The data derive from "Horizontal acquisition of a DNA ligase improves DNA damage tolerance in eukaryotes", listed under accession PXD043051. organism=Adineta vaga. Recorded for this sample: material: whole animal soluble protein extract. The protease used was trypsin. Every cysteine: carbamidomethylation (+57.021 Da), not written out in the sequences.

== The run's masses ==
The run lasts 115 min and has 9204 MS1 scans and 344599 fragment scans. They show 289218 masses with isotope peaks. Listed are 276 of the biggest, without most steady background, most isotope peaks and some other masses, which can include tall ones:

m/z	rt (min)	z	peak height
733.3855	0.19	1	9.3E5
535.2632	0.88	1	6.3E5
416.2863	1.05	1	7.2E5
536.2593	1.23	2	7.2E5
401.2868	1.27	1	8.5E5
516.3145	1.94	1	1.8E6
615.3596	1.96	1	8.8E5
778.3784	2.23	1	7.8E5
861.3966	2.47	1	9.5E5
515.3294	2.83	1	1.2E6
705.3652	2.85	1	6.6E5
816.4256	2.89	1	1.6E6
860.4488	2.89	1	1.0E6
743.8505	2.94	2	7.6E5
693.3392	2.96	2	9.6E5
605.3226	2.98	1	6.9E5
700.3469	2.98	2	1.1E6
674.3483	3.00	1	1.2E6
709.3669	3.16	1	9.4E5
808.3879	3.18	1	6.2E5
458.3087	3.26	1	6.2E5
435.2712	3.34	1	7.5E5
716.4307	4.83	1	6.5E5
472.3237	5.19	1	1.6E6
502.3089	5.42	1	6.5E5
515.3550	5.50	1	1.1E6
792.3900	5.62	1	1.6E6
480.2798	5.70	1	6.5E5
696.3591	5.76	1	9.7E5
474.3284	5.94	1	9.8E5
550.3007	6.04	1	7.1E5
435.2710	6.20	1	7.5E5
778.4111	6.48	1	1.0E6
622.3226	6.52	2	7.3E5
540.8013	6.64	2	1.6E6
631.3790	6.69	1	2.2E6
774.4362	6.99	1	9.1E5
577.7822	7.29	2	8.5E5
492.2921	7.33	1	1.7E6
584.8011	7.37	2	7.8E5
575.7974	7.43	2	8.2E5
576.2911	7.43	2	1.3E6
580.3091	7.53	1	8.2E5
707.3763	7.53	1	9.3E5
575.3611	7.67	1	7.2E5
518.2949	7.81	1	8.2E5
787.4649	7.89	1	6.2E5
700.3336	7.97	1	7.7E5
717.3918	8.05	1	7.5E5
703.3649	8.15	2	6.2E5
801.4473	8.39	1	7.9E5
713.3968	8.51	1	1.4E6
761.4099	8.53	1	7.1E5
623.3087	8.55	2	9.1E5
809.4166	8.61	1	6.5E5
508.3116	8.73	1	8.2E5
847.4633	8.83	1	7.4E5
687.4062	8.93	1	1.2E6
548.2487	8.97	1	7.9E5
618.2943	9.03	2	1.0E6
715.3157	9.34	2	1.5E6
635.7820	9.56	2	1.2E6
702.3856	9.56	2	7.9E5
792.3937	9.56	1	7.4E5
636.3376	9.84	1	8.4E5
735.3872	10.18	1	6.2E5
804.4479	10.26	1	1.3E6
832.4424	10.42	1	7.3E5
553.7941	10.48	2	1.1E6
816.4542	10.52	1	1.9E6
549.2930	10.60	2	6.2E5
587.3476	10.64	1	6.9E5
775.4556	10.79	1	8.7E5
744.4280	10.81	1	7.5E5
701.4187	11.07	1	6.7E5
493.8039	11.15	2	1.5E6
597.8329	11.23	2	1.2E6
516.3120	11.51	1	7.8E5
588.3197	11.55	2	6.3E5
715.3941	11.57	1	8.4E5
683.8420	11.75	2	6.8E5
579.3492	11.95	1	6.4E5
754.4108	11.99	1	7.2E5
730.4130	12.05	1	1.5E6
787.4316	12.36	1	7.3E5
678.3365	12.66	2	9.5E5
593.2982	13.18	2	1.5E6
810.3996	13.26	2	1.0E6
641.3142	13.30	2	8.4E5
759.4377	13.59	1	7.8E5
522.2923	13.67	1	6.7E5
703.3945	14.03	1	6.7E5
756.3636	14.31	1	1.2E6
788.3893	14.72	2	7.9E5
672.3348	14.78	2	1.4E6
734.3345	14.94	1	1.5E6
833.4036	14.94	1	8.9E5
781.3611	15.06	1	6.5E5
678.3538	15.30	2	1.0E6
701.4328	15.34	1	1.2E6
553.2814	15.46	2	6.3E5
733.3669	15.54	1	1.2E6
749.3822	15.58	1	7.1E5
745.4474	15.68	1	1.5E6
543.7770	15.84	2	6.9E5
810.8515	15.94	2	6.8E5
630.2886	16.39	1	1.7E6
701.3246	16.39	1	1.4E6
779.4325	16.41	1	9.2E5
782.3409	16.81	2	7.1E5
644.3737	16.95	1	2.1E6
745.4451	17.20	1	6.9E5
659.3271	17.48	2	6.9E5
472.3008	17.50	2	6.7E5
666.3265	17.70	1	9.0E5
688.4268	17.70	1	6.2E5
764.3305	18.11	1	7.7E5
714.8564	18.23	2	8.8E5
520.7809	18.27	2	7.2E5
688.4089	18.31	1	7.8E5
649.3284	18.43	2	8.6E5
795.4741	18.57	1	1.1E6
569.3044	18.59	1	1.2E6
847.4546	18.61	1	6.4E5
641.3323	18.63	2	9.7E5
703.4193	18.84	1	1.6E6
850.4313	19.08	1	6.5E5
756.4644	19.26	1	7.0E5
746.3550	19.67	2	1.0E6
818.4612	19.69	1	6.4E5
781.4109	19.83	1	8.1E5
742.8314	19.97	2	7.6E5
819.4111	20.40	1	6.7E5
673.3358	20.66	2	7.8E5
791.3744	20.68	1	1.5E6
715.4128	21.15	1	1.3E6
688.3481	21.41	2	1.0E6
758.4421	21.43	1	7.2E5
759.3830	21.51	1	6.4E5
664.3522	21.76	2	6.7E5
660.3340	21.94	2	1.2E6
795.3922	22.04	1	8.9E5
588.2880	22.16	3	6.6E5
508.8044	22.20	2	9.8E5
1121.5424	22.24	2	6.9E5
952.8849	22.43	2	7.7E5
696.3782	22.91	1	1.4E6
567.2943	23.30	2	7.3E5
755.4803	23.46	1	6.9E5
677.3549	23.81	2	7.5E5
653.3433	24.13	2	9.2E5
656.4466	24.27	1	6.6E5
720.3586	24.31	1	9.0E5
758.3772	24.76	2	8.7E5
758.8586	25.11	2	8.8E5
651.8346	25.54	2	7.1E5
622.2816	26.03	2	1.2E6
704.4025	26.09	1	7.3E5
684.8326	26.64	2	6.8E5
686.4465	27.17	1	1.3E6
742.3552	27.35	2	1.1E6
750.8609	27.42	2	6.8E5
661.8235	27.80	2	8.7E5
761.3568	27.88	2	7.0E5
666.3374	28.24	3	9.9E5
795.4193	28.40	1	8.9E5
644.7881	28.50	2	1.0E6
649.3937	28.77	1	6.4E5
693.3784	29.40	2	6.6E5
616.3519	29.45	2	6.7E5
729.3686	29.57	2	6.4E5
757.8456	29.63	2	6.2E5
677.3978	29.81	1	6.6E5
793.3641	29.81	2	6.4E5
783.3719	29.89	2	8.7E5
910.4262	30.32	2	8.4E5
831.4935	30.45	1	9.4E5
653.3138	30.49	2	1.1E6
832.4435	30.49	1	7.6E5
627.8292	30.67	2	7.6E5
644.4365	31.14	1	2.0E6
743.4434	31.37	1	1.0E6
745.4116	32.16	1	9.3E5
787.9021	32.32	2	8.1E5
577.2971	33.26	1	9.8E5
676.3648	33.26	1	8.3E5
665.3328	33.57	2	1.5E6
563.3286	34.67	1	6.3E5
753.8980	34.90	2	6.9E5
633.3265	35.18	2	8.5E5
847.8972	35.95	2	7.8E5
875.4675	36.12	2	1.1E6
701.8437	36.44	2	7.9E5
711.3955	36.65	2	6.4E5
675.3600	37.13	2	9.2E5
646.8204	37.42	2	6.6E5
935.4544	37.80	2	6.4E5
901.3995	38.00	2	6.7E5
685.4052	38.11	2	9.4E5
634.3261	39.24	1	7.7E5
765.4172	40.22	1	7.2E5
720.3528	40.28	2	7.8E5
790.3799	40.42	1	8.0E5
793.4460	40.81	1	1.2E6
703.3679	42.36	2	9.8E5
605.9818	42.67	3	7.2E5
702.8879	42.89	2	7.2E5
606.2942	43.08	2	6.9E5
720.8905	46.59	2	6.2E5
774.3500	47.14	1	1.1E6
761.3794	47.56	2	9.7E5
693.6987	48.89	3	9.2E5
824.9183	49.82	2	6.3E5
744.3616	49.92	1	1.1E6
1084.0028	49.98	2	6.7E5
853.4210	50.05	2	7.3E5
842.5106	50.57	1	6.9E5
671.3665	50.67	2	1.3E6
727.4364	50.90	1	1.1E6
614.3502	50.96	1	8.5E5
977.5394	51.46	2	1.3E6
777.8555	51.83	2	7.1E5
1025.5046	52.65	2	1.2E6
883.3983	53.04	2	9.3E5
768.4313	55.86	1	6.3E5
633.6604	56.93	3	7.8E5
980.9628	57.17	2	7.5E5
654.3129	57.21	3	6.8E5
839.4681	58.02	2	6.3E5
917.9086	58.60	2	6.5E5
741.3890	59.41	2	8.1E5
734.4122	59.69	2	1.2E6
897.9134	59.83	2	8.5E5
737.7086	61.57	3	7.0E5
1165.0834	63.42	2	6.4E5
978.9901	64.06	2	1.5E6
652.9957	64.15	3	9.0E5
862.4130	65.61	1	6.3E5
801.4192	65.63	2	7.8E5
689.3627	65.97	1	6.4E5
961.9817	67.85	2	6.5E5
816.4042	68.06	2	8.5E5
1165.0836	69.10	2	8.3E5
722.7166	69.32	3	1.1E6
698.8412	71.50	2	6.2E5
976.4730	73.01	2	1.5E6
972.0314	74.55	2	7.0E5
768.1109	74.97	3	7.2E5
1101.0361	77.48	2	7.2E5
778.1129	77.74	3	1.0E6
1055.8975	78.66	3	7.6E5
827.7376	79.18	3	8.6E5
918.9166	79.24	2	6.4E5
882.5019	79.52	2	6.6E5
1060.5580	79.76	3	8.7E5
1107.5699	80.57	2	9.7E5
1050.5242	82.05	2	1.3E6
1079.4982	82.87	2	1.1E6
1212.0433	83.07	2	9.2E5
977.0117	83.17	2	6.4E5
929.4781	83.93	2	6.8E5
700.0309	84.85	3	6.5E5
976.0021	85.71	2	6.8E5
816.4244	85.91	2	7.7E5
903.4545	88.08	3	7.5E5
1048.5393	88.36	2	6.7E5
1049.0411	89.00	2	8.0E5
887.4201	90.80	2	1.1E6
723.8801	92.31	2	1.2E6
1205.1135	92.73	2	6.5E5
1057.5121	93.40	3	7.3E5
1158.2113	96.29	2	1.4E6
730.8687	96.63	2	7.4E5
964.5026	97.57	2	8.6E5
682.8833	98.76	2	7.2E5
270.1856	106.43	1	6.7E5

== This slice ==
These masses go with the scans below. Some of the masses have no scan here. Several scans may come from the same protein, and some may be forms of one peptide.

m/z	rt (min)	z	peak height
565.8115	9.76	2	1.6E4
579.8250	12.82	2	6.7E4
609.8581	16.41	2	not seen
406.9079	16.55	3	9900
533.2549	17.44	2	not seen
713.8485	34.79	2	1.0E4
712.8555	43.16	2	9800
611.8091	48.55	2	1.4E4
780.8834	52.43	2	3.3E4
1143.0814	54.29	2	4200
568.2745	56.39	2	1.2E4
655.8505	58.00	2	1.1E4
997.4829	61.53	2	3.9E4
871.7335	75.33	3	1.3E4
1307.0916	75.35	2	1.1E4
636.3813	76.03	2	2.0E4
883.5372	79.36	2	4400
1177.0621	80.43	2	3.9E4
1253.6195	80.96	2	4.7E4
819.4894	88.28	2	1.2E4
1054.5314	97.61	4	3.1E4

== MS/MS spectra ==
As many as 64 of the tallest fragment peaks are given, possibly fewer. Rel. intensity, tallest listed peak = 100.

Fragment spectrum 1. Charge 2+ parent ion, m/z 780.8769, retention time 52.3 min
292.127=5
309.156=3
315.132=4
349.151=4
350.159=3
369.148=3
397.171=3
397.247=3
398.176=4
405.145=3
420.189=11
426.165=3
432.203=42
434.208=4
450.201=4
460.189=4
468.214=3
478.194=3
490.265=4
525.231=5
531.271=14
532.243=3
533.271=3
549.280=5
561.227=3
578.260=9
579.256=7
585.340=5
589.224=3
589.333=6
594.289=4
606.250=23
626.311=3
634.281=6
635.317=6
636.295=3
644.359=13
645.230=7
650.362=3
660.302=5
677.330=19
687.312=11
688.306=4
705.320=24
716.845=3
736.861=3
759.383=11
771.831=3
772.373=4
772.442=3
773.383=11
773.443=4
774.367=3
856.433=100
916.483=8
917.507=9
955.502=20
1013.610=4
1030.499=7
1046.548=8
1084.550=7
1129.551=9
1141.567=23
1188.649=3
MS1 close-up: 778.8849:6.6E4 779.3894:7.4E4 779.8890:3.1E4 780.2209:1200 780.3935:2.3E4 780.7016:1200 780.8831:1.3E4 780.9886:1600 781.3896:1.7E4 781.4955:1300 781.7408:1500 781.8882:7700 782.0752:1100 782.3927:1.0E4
Assigned peaks: b3 292.127, internal QGE 315.132, internal GYQ 349.151, b4 420.189, y3 432.203, b5-17 460.189, internal YQGE 478.194, y4 531.271, a6 578.260, b6-17 589.224, b6 606.250, y11-18^2+ 626.311, y11^2+ 635.317, y5 644.359, a7 677.330, b7-18 687.312, b7 705.320, y12^2+ 716.845, y6 759.383, parent-17^2+ 772.373, y7 856.433, y8 955.502, y9 1084.550, b11 1129.551, y10 1141.567
Peptide call: AGYQGEVPDLVPCR, almost certain, 99%
From: Mitochondrial-processing peptidase subunit beta (EDS130_LOCUS27236, A0A814Z3W1, Adineta ricciae)

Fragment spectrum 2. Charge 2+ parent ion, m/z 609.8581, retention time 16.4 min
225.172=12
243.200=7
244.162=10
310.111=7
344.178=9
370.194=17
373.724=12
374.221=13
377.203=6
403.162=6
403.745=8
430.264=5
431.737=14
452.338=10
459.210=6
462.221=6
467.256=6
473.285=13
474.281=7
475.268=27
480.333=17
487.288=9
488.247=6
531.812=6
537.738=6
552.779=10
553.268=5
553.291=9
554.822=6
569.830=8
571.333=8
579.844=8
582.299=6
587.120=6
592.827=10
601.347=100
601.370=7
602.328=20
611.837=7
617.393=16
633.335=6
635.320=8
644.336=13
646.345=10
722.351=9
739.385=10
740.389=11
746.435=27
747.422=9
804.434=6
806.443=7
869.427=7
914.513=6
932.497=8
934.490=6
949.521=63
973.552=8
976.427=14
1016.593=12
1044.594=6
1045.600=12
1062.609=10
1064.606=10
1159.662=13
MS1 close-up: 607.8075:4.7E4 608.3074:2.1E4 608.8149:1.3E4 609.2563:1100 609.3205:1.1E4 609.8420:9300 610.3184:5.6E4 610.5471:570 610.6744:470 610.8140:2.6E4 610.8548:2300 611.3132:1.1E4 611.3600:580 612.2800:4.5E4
Assigned peaks: y6^2+ 370.194, b6^2+ 373.724, b7^2+ 430.264, a4 452.338, y4 473.285, y8^2+ 475.268, b4 480.333, b8^2+ 487.288, y9^2+ 531.812, parent-17^2+ 601.347, y5 602.328, b5 617.393, y6-17 722.351, y6 739.385, b6 746.435, y8-17 932.497, y8 949.521, b8 973.552, b9 1044.594, y9 1062.609
Peptide call: RIPLHELNAR, about even, 50%; or RLPLHELNAR, about even, 50%
Mass alone cannot separate the I and L versions.
From: Mitochondrial-processing peptidase subunit beta (EDS130_LOCUS27236, A0A814Z3W1, Adineta ricciae)

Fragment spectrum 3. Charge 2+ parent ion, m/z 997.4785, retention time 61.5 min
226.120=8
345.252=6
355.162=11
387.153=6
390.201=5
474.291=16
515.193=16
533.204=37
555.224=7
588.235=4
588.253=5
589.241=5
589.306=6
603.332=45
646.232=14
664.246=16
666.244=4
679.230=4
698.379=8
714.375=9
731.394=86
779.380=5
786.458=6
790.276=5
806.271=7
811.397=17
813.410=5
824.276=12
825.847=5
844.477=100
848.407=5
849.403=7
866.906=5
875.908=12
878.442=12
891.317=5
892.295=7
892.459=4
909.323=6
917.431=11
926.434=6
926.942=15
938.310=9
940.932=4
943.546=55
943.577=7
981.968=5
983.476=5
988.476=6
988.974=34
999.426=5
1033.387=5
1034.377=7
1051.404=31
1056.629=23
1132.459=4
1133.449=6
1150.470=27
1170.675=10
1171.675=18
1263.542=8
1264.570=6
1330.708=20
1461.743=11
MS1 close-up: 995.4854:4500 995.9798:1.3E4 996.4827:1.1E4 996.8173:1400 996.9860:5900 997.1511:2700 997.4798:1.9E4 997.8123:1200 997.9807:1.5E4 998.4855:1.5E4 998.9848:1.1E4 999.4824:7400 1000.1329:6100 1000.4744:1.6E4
Assigned peaks: none made
Peptide call: unknown

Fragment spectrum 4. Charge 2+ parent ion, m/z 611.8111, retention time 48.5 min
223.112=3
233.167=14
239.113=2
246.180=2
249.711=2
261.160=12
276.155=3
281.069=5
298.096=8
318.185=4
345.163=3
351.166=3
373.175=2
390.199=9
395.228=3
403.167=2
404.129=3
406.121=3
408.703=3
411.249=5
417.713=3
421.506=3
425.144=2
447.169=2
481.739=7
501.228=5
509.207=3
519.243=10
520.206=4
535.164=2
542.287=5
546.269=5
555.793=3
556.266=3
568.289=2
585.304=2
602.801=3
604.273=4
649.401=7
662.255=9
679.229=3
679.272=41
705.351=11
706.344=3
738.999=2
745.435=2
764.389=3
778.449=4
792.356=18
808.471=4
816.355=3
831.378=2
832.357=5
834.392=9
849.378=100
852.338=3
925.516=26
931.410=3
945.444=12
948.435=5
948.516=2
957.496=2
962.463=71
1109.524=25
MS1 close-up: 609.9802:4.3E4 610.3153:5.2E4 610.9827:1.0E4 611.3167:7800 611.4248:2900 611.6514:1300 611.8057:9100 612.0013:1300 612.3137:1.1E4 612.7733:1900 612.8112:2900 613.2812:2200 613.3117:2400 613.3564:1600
Assigned peaks: a2 233.167, b2 261.160, y2 276.155, y3-17 373.175, y3 390.199, internal LCE 403.167, y8^2+ 481.739, y4-18 501.228, y4 519.243, y9-18^2+ 546.269, parent-18^2+ 602.801, y5 679.272, y6 792.356, y7-17 832.357, y7 849.378, y8-17 945.444, y8 962.463, y9 1109.524
Peptide call: IFLGLCENEK, almost certain, 99%
From: a variant or close relative of Protein unc-45 homolog B (EDS130_LOCUS1315, A0A814CMV4, Adineta ricciae)

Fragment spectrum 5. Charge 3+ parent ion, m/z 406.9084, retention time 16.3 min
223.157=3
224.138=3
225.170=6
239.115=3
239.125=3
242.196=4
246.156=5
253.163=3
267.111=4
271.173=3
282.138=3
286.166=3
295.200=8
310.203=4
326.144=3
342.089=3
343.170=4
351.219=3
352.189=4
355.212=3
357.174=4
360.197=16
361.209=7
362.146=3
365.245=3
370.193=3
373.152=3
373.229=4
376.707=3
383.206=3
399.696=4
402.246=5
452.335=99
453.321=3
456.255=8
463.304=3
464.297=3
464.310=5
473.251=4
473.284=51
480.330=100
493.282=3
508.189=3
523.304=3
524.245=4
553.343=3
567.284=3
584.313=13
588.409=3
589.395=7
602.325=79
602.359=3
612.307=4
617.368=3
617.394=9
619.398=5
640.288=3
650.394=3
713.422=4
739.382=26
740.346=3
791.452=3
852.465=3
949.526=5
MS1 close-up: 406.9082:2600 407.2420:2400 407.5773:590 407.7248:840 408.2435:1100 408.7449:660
Assigned peaks: internal HE-28 239.115, a2 242.196, y2 246.156, b2-17 253.163, internal HE 267.111, y3-17 343.170, internal ELN 357.174, y3 360.197, y6^2+ 370.193, a4 452.335, y4-17 456.255, b4-17 463.304, y4 473.284, b4 480.330, y5-18 584.313, a5 589.395, y5 602.325, b5 617.394, y6 739.382, y7 852.465, y8 949.526
Peptide call: RIPLHELNAR, about even, 50%; or RLPLHELNAR, about even, 50%
Mass alone cannot separate the I and L versions.
From: Mitochondrial-processing peptidase subunit beta (EDS130_LOCUS27236, A0A814Z3W1, Adineta ricciae)

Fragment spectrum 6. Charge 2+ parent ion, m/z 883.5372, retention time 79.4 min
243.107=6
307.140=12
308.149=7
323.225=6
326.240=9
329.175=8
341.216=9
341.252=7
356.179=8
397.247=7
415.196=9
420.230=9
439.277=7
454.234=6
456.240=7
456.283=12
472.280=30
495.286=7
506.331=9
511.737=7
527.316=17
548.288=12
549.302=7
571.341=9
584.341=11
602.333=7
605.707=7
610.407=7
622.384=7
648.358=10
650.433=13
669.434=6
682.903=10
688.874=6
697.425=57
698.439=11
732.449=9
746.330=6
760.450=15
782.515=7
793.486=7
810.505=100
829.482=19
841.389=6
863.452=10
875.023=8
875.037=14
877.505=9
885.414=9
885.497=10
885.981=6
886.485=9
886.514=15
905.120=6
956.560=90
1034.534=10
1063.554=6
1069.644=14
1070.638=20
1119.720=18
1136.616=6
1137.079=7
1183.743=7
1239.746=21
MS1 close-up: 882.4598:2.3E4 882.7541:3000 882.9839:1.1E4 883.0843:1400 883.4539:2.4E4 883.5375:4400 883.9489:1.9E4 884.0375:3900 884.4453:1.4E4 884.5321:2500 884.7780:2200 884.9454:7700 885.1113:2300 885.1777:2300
Assigned peaks: y2 307.140, internal LVQ 341.216, b3 341.252, b8-17^2+ 397.247, y3 420.230, b4 456.283, b5 527.316, y4 548.288, b6 584.341, a7 669.434, b7 697.425, y6 760.450, a8 782.515, b8-17 793.486, b8 810.505, parent-17^2+ 875.023, y8 956.560, y9 1069.644, b11 1119.720, y11 1239.746
Peptide call: KLVDAGIIPVLVQLCK, almost certain, 99%
From: Protein unc-45 homolog B (EDS130_LOCUS1315, A0A814CMV4, Adineta ricciae)

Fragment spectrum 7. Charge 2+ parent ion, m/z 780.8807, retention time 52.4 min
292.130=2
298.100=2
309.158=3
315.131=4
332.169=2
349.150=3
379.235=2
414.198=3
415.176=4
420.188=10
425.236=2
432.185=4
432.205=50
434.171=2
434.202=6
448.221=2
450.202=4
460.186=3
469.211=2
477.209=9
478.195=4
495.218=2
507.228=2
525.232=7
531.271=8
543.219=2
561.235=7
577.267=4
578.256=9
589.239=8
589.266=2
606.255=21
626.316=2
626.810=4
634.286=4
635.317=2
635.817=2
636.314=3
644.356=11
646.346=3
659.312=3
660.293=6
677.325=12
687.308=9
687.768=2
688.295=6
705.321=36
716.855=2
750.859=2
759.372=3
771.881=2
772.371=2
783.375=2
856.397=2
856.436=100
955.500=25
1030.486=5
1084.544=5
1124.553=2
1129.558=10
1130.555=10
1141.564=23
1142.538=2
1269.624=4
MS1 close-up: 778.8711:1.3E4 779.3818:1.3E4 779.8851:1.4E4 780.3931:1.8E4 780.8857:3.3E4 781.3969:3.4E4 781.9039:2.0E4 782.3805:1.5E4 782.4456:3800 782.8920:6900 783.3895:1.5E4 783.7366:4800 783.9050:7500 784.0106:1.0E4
Same precursor as scan 1 and at about the same time. The peaks in common include scan 1's y5, y6, y7, y8, y9, y10, y11^2+ and y12^2+.
Assigned peaks: b3 292.130, internal QGE 315.131, internal GYQ 349.150, internal QGEV 414.198, y3-17 415.176, b4 420.188, y3 432.205, b5-17 460.186, b5 477.209, internal YQGE 478.195, y4 531.271, a6 578.256, b6 606.255, y11-18^2+ 626.316, y11-17^2+ 626.810, y11^2+ 635.317, y11^2+ isotope 635.817, y11^2+ 2nd isotope 636.314, y5 644.356, a7 677.325, b7-18 687.308, b7-17 688.295, b7 705.321, y12^2+ 716.855, y6 759.372, parent-18^2+ 771.881, parent-17^2+ 772.371, y7 856.436, y8 955.500, b10 1030.486, y9 1084.544, y10-17 1124.553, b11 1129.558, b11 isotope 1130.555, y10 1141.564, y11 1269.624
Peptide call: AGYQGEVPDLVPCR, almost certain, 99%
From: Mitochondrial-processing peptidase subunit beta (EDS130_LOCUS27236, A0A814Z3W1, Adineta ricciae)

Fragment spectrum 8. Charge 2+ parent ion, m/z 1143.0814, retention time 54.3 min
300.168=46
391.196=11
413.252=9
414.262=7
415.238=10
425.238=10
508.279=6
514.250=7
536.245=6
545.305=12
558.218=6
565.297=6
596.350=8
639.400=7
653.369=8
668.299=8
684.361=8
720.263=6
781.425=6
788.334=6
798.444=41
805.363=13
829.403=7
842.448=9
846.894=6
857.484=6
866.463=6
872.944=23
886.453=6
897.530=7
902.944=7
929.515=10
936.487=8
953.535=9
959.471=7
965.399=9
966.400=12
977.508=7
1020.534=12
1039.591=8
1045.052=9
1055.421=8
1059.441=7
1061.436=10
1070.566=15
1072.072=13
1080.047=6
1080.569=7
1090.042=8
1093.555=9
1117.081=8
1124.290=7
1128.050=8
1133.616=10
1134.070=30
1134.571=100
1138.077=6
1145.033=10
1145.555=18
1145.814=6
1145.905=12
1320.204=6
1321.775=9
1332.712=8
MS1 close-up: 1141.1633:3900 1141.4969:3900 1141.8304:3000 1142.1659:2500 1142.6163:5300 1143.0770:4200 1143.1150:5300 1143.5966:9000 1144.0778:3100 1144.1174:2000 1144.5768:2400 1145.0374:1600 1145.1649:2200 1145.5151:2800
Assigned peaks: b3 391.196, b4-18 536.245, y4 545.305, b5 668.299, b6-17 788.334, b6 805.363, y16^2+ 866.463, b7 965.399, parent-18^2+ 1134.070, parent-17^2+ 1134.571
Peptide call: QYVYNHCPAVAAVGPIEQLR, about even, 45%
From: Mitochondrial-processing peptidase subunit beta (EDS130_LOCUS27236, A0A814Z3W1, Adineta ricciae), if the peptide is right

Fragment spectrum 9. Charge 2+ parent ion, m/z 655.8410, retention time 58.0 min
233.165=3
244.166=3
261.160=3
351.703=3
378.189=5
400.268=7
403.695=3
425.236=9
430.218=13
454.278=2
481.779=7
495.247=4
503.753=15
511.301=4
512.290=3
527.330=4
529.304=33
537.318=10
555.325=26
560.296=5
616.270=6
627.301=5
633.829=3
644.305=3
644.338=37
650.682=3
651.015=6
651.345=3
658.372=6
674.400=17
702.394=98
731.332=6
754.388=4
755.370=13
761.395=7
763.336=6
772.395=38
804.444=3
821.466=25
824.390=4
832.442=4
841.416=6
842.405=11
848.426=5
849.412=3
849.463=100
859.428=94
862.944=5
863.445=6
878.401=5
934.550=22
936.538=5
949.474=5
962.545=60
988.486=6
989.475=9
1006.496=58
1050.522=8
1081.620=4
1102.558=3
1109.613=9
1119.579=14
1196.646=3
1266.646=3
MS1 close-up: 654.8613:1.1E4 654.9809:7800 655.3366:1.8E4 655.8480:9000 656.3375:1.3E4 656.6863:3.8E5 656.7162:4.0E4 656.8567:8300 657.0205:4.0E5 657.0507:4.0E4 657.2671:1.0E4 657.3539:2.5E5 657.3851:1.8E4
Assigned peaks: a2 233.165, b2 261.160, y7 848.426, y8 949.474, y9 1050.522
Peptide call: FLTTSPNFDIR, more likely than not, 65%
From: Protein unc-45 homolog B (EDS130_LOCUS1315, A0A814CMV4, Adineta ricciae), if the peptide is right
Looks chimeric with: RPLSTFFLFSQDERPK, charge 3, m/z 656.68; its peaks: y2 244.166, y3 400.268, b4 454.278, b5 555.325, y5 644.338, b6 702.394, y6 772.395, b7 849.463, y7 859.428, b8 962.545, y8 1006.496, b9 1109.613, y9 1119.579, b10 1196.646, y10 1266.646

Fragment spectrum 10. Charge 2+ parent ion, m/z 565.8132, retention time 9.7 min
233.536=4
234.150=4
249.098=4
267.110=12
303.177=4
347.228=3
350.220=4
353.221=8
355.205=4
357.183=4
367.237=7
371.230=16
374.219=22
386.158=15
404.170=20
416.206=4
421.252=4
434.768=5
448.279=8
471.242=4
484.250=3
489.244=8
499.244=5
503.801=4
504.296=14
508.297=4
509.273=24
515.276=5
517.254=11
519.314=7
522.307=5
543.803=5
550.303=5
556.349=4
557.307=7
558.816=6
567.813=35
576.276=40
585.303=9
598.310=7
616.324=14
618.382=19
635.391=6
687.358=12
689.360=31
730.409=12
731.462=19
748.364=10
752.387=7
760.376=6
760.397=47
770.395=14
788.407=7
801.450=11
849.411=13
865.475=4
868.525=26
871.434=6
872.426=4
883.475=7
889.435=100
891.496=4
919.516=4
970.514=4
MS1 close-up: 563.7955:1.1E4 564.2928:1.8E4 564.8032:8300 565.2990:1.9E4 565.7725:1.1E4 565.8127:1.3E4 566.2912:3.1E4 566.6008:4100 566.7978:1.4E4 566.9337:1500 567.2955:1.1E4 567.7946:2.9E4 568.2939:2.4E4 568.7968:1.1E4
Assigned peaks: y2 303.177, b3-18 353.221, b3 371.230, y3 374.219, y4 489.244, y9^2+ 509.273, y5 576.276, y6 689.360, y7 760.397, y8-18 871.434, y8 889.435
Peptide call: LKEAISDAQR, almost certain, 99%
From: Protein unc-45 homolog B (EDS130_LOCUS1315, A0A814CMV4, Adineta ricciae)

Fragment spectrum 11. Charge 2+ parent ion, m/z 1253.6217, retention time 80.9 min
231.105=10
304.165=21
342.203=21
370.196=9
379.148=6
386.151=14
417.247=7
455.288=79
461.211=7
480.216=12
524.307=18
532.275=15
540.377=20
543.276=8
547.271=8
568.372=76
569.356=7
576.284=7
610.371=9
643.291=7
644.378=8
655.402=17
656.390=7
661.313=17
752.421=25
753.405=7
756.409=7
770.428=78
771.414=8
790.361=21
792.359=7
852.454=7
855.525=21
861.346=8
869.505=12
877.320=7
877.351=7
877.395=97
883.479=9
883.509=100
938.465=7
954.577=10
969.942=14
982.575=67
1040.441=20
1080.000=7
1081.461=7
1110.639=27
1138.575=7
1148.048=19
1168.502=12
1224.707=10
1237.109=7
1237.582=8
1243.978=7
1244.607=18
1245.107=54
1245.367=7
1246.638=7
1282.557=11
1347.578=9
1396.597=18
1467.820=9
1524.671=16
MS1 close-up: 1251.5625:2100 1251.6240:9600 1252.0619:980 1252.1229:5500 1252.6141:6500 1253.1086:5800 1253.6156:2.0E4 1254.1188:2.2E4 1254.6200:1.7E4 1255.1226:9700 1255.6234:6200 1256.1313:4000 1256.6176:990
Assigned peaks: y2 304.165, b3 342.203, y3 417.247, b4 455.288, a5 540.377, b5 568.372, b6 655.402, b7-18 752.421, b7 770.428, a8 855.525, b8 883.509, b9 982.575, b10 1110.639, b11 1224.707, parent-17^2+ 1244.607, parent-17^2+ isotope 1245.107
Peptide call: IVEILSDIVQNN[+0.9840]QFSEEEIER picked at isotope +1, about even, 40%; or IVEILSDIVQN[+0.9840]NQFSEEEIER picked at isotope +1, less likely, 25%; or IVEILSDIVQNNQ[+0.9840]FSEEEIER picked at isotope +1, less likely, 15%; or IVEILSDIVQNNQFSEEEIER picked at isotope +2, less likely, 5%
A deamidated peptide is hard to tell from a heavier isotope of the unmodified one.
From: Mitochondrial-processing peptidase subunit beta (EDS130_LOCUS27236, A0A814Z3W1, Adineta ricciae)

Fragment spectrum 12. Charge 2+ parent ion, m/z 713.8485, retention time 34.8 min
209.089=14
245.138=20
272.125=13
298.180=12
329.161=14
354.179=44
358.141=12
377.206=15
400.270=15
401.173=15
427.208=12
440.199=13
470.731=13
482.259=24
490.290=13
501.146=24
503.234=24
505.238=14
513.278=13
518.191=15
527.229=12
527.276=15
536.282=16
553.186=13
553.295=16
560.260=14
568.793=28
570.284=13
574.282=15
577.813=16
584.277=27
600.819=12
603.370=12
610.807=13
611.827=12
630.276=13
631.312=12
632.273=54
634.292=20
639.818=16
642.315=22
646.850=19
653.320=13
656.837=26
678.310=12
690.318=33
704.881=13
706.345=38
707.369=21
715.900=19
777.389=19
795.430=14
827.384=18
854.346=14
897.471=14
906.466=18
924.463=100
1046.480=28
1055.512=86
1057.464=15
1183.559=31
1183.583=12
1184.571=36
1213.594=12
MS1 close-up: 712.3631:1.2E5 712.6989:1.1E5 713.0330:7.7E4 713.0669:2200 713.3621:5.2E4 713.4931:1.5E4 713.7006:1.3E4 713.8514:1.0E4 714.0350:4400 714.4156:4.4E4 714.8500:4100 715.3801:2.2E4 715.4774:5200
Assigned peaks: b3-18 354.179, y4 482.259, b4 503.234, internal QMEE 518.191, y5-17 536.282, y5 553.295, b5 632.273, y7 795.430, y8-18 906.466, y8 924.463, b9 1046.480, y9 1055.512, y10 1183.559, y10 isotope 1184.571
Peptide call: DKQMEELATYAK, almost certain, 99%
From: Protein unc-45 homolog B (EDS130_LOCUS1315, A0A814CMV4, Adineta ricciae)

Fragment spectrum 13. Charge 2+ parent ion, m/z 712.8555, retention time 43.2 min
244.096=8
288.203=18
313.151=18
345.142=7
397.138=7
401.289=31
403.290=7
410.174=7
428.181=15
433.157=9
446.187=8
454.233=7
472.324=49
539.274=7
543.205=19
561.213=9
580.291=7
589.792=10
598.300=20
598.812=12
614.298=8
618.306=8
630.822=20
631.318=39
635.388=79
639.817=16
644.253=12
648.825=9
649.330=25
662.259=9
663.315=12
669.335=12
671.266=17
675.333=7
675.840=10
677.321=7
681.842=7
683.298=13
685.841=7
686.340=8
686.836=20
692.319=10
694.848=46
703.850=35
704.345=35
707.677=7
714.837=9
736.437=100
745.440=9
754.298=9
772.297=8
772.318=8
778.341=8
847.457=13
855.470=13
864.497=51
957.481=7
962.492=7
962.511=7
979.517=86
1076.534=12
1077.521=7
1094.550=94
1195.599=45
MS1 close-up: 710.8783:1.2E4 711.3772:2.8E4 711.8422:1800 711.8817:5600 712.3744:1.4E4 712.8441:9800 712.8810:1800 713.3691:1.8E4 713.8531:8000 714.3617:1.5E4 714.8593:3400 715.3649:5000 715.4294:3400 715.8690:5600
Assigned peaks: none made
Peptide call: no reliable match

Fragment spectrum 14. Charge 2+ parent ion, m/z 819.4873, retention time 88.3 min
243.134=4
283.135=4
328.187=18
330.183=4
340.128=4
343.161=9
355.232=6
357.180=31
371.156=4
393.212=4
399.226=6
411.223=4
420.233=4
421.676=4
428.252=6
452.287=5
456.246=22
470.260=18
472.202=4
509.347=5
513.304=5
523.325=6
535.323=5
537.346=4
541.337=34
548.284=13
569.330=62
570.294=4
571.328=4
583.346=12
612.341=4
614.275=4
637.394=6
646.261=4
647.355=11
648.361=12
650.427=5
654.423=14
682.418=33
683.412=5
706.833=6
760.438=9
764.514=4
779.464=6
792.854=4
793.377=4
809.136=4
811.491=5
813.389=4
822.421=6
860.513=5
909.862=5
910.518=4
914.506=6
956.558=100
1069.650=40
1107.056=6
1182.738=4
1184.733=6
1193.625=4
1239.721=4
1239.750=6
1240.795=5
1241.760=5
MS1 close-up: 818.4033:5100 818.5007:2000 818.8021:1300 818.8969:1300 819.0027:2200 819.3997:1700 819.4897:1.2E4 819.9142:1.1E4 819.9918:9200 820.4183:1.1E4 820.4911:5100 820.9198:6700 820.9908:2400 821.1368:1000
Against scan 6, the neutral mass is about 128.10 Da lighter. The peaks in common include scan 6's y3, y4, y6, y8, y9 and y11. Shifted by that mass: scan 6's b4 to 328.187 (b3 here), b5 to 399.226 (b4 here), b6 to 456.246 (b5 here), b7 to 569.330 (b6 here), b8 to 682.418 (b7 here).
Assigned peaks: b3 328.187, internal VDAG 343.161, internal AGII 355.232, b4 399.226, y3 420.233, a5 428.252, b5 456.246, y9^2+ 535.323, a6 541.337, y4 548.284, b6 569.330, y10-17^2+ 583.346, y5 647.355, internal PVLVQL 650.427, a7 654.423, b7 682.418, y6 760.438, b8 779.464, b9-18 860.513, y8 956.558, y9 1069.650, y10 1182.738, y11 1239.750
Peptide call: LVDAGIIPVLVQLCK, almost certain, 99%
From: Protein unc-45 homolog B (EDS130_LOCUS1315, A0A814CMV4, Adineta ricciae)

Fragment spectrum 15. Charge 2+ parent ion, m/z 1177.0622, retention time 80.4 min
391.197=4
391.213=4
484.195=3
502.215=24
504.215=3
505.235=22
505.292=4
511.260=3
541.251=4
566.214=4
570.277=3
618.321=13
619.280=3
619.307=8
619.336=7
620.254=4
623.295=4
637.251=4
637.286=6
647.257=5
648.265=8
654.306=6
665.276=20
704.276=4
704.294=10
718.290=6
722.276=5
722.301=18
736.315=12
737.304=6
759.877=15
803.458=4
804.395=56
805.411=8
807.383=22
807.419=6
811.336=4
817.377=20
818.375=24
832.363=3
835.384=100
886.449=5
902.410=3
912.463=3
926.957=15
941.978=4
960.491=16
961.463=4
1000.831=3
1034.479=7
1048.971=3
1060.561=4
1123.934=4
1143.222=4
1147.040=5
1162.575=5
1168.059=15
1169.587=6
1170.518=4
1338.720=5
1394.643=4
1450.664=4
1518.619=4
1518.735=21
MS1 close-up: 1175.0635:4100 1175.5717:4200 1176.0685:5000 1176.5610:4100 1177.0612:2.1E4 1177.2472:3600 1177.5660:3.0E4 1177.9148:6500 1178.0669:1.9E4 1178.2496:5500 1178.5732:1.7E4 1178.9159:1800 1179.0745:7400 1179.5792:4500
Assigned peaks: b5 502.215, y5 505.235, y6 618.321, a6 637.286, b6-18 647.257, b6 665.276, b7-18 704.294, b7 722.301, y14^2+ 759.877, y7 804.395, y15-18^2+ 807.419, b8-18 817.377, b8 835.384, y8-17 886.449, y9 960.491, parent-18^2+ 1168.059, b14 1450.664, y14 1518.735
Peptide call: VASEDYGLPTCTVGVWIDAGSR, highly likely, 90%
From: Mitochondrial-processing peptidase subunit beta (EDS130_LOCUS27236, A0A814Z3W1, Adineta ricciae)

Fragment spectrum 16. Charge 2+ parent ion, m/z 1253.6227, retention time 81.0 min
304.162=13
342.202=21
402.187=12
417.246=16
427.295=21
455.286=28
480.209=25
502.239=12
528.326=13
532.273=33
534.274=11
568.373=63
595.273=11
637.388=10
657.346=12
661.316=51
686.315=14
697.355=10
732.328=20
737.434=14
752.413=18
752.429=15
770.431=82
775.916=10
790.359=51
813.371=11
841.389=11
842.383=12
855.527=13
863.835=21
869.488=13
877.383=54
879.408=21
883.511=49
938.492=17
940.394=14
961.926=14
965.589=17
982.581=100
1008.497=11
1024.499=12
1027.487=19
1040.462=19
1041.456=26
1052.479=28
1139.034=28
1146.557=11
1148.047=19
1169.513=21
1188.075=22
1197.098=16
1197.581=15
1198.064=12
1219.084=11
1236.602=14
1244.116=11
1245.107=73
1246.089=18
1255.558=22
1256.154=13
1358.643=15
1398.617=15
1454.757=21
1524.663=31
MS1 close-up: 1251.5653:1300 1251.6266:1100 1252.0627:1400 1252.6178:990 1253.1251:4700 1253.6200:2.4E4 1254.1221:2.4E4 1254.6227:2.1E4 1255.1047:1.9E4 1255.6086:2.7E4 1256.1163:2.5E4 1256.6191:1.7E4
Assigned peaks: y2 304.162, b3 342.202, y3 417.246, a4 427.295, b4 455.286, b5 568.373, b6-18 637.388, b7-18 752.413, b7 770.431, b8 883.511, b9 982.581, y20-17^2+ 1188.075, parent-18^2+ 1244.116
Peptide call: IVEILSDIVQNN[+0.9840]QFSEEEIER picked at isotope +1, less likely, 25%; or IVEILSDIVQN[+0.9840]NQFSEEEIER picked at isotope +1, less likely, 15%; or IVEILSDIVQNNQFSEEEIER picked at isotope +2, less likely, 15%; or IVEILSDIVQNNQ[+0.9840]FSEEEIER picked at isotope +1, less likely, 10%
A deamidated peptide is hard to tell from a heavier isotope of the unmodified one.
From: Mitochondrial-processing peptidase subunit beta (EDS130_LOCUS27236, A0A814Z3W1, Adineta ricciae), if the peptide is right

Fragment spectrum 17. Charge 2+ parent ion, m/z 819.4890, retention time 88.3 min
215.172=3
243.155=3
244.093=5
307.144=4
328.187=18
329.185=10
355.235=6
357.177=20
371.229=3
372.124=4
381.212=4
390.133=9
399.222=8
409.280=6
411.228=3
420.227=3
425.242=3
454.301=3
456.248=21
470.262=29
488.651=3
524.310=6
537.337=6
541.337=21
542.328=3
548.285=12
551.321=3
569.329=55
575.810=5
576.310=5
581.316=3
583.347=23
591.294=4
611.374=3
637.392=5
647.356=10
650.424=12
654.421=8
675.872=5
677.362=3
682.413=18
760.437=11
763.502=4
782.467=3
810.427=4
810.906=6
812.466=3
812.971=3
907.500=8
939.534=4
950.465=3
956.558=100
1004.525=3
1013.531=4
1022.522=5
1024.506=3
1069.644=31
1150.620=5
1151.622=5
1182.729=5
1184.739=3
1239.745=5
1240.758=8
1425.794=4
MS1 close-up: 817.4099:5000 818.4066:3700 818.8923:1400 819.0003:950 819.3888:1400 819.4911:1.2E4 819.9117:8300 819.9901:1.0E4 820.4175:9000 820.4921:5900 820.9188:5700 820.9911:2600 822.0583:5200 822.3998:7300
The same precursor as scan 14 and at about the same time. Shared peaks include that scan's y3, y4, y5, y6, y8, y9, y10 and y11.
Assigned peaks: internal DAG 244.093, y2 307.144, b3 328.187, internal AGII 355.235, internal DAGI 357.177, a4 371.229, b4-18 381.212, b4 399.222, internal PVLV 409.280, y3 420.227, internal LVQL 454.301, b5 456.248, internal PVLVQ 537.337, a6 541.337, y4 548.285, b6-18 551.321, b6 569.329, y10-17^2+ 583.347, y5 647.356, internal PVLVQL 650.424, a7 654.421, b7 682.413, y6 760.437, y8-17 939.534, y8 956.558, y9 1069.644, y10 1182.729, y11 1239.745, y11 isotope 1240.758
Peptide call: LVDAGIIPVLVQLCK, almost certain, 99%
From: Protein unc-45 homolog B (EDS130_LOCUS1315, A0A814CMV4, Adineta ricciae)

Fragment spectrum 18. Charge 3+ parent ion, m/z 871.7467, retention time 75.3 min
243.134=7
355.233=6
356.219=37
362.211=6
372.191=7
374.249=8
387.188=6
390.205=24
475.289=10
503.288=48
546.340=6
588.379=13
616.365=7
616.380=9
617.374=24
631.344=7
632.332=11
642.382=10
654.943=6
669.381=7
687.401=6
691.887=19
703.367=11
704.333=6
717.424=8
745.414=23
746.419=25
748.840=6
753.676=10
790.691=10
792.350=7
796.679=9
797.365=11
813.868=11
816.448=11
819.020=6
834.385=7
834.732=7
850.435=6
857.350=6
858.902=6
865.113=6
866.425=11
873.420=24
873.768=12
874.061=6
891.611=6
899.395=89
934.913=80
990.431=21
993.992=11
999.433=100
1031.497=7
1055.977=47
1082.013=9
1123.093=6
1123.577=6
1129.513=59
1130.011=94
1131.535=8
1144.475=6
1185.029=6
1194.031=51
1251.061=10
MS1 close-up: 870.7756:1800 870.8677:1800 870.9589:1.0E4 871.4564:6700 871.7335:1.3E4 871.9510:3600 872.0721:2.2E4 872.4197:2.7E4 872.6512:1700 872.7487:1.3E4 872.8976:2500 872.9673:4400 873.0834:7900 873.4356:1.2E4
Assigned peaks: internal LE 243.134, b3 356.219, internal LEF-18 372.191, internal LEF 390.205, a4 475.289, b4 503.288, a5 588.379, b5 616.365, a6 717.424, b6 745.414, y12^2+ 813.868, b7 816.448, y14^2+ 899.395, y15^2+ 934.913, y16-18^2+ 990.431, y16^2+ 999.433, y17^2+ 1055.977, y18^2+ 1129.513, y18^2+ isotope 1130.011, y19-18^2+ 1185.029, y19^2+ 1194.031
Peptide call: LLEFLEAGNMDDLYTYCHRPR, highly likely, 90%
From: NADPH-dependent FMN and FAD-containing oxidoreductase (IZO911_LOCUS8277, A0A819XH54, Adineta steineri)

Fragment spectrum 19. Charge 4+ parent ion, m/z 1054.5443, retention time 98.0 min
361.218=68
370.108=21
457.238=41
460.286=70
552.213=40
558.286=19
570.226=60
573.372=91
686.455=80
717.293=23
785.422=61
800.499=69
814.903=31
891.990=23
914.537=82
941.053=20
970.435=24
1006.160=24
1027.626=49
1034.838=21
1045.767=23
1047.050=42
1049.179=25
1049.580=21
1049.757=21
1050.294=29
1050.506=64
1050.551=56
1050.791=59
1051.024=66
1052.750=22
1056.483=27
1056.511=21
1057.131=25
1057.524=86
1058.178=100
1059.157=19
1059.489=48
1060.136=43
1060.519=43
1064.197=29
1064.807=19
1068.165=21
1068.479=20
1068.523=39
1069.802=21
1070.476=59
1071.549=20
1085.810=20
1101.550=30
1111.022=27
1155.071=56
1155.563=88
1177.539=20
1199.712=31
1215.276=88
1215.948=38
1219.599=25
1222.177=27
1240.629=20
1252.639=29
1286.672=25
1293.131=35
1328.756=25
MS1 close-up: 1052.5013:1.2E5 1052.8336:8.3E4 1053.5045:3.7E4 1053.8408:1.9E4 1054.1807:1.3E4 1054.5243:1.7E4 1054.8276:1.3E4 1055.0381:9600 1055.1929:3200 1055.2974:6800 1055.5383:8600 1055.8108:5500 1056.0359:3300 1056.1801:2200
Assigned peaks: y3 361.218, internal QTQV 457.238, y4 460.286, y5 573.372, y6 686.455, y7 800.499, y8 914.537, y9 1027.626, parent-17^4+ 1050.294, parent-17^4+ isotope 1050.551, y11 1199.712, y12 1328.756
Peptide call: VSEQTQVN[+0.9840]NQVQQMFETILSKPDQLETALNNLLVVSR, less likely, 20%; or VSEQTQVNNQVQQMFETILSKPDQ[+0.9840]LETALNNLLVVSR, less likely, 20%; or VSEQTQVNN[+0.9840]QVQQMFETILSKPDQLETALNNLLVVSR, less likely, 20%; or VSEQTQVNNQVQQMFETILSKPDQLETALNNLLVVSR picked at isotope +1, less likely, 5%
A deamidated peptide is hard to tell from a heavier isotope of the unmodified one.
From: Protein unc-45 homolog B (EDS130_LOCUS1315, A0A814CMV4, Adineta ricciae), if the peptide is right

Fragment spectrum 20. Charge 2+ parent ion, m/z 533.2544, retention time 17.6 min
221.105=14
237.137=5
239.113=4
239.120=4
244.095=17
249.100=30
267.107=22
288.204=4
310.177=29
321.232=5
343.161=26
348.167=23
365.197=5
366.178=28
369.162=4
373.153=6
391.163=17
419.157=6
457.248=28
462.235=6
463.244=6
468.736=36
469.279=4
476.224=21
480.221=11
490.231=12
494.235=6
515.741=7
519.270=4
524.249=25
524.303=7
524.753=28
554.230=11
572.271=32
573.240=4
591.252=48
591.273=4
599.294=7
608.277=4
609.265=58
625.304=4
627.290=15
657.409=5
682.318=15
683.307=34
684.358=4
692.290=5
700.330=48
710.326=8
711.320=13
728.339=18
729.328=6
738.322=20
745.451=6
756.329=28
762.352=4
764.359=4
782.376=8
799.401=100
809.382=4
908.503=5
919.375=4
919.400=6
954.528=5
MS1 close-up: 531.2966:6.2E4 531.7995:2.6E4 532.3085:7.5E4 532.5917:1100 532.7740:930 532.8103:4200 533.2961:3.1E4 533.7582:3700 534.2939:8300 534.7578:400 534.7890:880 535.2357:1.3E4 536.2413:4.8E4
Assigned peaks: internal NE 244.095, y2 310.177, internal DIN 343.161, b3-18 348.167, b3 366.178, internal NEF-18 373.153, internal NEF 391.163, y3 457.248, b4 480.221, parent-18^2+ 524.249, parent-18^2+ isotope 524.753, internal NEFY 554.230, b5-18 591.252, b5 609.265, y5-18 682.318, y5-17 683.307, y5 700.330, a6 728.339, b6-18 738.322, b6 756.329, b7 919.400
Peptide call: HDINEFYK, about even, 55%
From: Uncharacterized protein (IZO911_LOCUS42542, A0A815PUM7, Adineta steineri), if the peptide is right

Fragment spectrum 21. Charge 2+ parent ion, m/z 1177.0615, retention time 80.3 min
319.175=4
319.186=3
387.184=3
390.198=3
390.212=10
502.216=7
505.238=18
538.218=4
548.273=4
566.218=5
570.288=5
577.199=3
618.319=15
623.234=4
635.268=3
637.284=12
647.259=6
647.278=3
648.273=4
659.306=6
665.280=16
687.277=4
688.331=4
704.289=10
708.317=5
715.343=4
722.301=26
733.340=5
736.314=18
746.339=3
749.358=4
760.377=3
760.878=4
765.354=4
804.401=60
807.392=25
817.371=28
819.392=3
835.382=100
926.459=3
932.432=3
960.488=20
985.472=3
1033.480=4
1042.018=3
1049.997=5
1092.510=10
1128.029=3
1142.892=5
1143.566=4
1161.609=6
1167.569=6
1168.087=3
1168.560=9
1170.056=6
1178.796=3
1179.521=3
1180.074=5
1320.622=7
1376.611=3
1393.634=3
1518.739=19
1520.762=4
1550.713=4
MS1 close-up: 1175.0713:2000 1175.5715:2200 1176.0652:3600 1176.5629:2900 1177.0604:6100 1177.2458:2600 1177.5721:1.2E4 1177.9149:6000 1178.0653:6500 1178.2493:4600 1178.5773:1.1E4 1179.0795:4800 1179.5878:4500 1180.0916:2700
Same precursor as scan 15 and at about the same time. Shared peaks include scan 15's b6, b7, b8, y5, y6, y7, y9 and y14.
Assigned peaks: y3 319.175, b4 387.184, y4 390.212, b5 502.216, y5 505.238, y6 618.319, a6 637.284, b6-18 647.259, b6 665.280, b7-18 704.289, b7 722.301, y7 804.401, a8 807.392, b8-18 817.371, b8 835.382, y17^2+ 926.459, b9 932.432, y9 960.488, b10 1033.480, y11-17 1143.566, parent-17^2+ 1168.560, y12 1320.622, b13 1393.634, y14 1518.739
Peptide call: VASEDYGLPTCTVGVWIDAGSR, almost certain, 99%
From: Mitochondrial-processing peptidase subunit beta (EDS130_LOCUS27236, A0A814Z3W1, Adineta ricciae)

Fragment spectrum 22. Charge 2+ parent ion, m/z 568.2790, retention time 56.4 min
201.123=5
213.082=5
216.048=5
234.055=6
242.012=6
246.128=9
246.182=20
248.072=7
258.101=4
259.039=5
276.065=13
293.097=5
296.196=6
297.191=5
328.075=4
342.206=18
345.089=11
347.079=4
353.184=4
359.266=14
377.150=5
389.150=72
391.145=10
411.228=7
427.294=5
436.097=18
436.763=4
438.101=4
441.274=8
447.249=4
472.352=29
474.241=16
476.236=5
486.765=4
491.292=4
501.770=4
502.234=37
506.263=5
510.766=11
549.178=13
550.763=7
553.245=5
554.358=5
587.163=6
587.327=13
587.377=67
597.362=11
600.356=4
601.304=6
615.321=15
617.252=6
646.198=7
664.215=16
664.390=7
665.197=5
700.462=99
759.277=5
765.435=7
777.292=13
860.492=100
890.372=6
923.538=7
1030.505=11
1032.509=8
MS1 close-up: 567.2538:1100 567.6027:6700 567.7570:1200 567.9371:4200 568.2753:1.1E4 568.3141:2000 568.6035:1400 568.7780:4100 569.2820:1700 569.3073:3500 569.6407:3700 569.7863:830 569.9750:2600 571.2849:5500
Assigned peaks: y2 246.182, a2 248.072, b2 276.065, y3 359.266, internal CLD 389.150, b3 436.097, internal DLIV 441.274, y4 472.352, internal CLDL 502.234, y8^2+ 510.766, b4 549.178, y5 587.377, b5-18 646.198, y6 700.462, b6-18 759.277, b6 777.292, y7 860.492, b7 890.372
Peptide call: DCCLDLIVK, almost certain, 99%
From: Protein unc-45 homolog B (EDS130_LOCUS1315, A0A814CMV4, Adineta ricciae)

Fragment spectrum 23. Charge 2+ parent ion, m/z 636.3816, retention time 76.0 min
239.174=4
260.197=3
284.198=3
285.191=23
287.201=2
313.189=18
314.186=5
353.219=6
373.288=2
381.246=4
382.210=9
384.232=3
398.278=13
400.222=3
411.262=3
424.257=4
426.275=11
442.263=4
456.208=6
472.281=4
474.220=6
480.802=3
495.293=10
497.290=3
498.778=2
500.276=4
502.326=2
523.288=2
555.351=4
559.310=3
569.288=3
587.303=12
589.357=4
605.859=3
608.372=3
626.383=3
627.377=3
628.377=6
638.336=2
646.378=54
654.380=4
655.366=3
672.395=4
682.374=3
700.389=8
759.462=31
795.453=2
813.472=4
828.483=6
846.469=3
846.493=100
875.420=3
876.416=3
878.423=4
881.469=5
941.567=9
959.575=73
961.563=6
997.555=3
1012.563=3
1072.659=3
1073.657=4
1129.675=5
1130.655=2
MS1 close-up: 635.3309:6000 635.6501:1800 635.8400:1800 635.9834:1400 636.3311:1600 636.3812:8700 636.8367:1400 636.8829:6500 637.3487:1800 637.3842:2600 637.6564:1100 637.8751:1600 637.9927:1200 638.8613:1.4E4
Assigned peaks: y2 260.197, internal GIL 284.198, a4 285.191, b4 313.189, y3 373.288, a5 398.278, b5 426.275, b6-18 495.293, y4 502.326, y5 589.357, b7-18 608.372, b7 626.383, parent-18^2+ 627.377, y6-18 628.377, y6 646.378, y7 759.462, y8-18 828.483, y8 846.493, b10-18 881.469, y9-18 941.567, y9 959.575, b11 1012.563, y10 1072.659, y10 isotope 1073.657, y11 1129.675
Peptide call: AAGILSLGSEILK, almost certain, 99%
From: Protein unc-45 homolog B (EDS130_LOCUS1315, A0A814CMV4, Adineta ricciae)

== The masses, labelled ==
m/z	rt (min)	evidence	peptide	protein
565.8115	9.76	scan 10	LKEAISDAQR	Protein unc-45 homolog B (A0A814CMV4)
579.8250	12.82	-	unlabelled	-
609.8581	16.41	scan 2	RIPLHELNAR (I or L uncertain)	Mitochondrial-processing peptidase subunit beta (A0A814Z3W1)
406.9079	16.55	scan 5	RIPLHELNAR (I or L uncertain)	Mitochondrial-processing peptidase subunit beta (A0A814Z3W1)
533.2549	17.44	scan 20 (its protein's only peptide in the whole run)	HDINEFYK (uncertain)	Uncharacterized protein (A0A815PUM7), if the peptide is right (rests on one peptide)
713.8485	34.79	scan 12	DKQMEELATYAK	Protein unc-45 homolog B (A0A814CMV4)
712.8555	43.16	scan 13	unlabelled	-
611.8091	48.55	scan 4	IFLGLCENEK	a variant or close relative of Protein unc-45 homolog B (A0A814CMV4)
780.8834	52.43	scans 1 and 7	AGYQGEVPDLVPCR	Mitochondrial-processing peptidase subunit beta (A0A814Z3W1)
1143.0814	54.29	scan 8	QYVYNHCPAVAAVGPIEQLR (only a guess)	Mitochondrial-processing peptidase subunit beta (A0A814Z3W1), if the peptide is right
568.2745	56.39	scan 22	DCCLDLIVK	Protein unc-45 homolog B (A0A814CMV4)
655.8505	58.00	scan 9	FLTTSPNFDIR (uncertain)	Protein unc-45 homolog B (A0A814CMV4), if the peptide is right
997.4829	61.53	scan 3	unlabelled	-
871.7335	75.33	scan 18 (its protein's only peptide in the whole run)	LLEFLEAGNMDDLYTYCHRPR	NADPH-dependent FMN and FAD-containing oxidoreductase (A0A819XH54) (rests on one peptide)
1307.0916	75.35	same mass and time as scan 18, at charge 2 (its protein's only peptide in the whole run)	LLEFLEAGNMDDLYTYCHRPR	NADPH-dependent FMN and FAD-containing oxidoreductase (A0A819XH54) (rests on one peptide)
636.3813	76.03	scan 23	AAGILSLGSEILK	Protein unc-45 homolog B (A0A814CMV4)
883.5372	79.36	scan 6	KLVDAGIIPVLVQLCK	Protein unc-45 homolog B (A0A814CMV4)
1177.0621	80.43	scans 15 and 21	VASEDYGLPTCTVGVWIDAGSR	Mitochondrial-processing peptidase subunit beta (A0A814Z3W1)
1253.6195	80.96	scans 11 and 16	IVEILSDIVQNN[+0.9840]QFSEEEIER picked at isotope +1 (uncertain)	Mitochondrial-processing peptidase subunit beta (A0A814Z3W1)
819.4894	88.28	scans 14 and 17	LVDAGIIPVLVQLCK	Protein unc-45 homolog B (A0A814CMV4)
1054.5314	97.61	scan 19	VSEQTQVN[+0.9840]NQVQQMFETILSKPDQLETALNNLLVVSR (only a guess)	Protein unc-45 homolog B (A0A814CMV4), if the peptide is right

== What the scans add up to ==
- Scans 1, 2, 5, 7, 11, 15 and 21: 4 peptides of Mitochondrial-processing peptidase subunit beta (EDS130_LOCUS27236, A0A814Z3W1, Adineta ricciae). These scans cover residues 55-76, 139-159, 251-264 and 418-427 of its 510 residues. Scans 8 and 16 may belong here too.
- Scans 4, 6, 10, 12, 14, 17, 22 and 23: 7 peptides of Protein unc-45 homolog B (EDS130_LOCUS1315, A0A814CMV4, Adineta ricciae) or of its close relatives. Scans 9 and 19 may belong here too.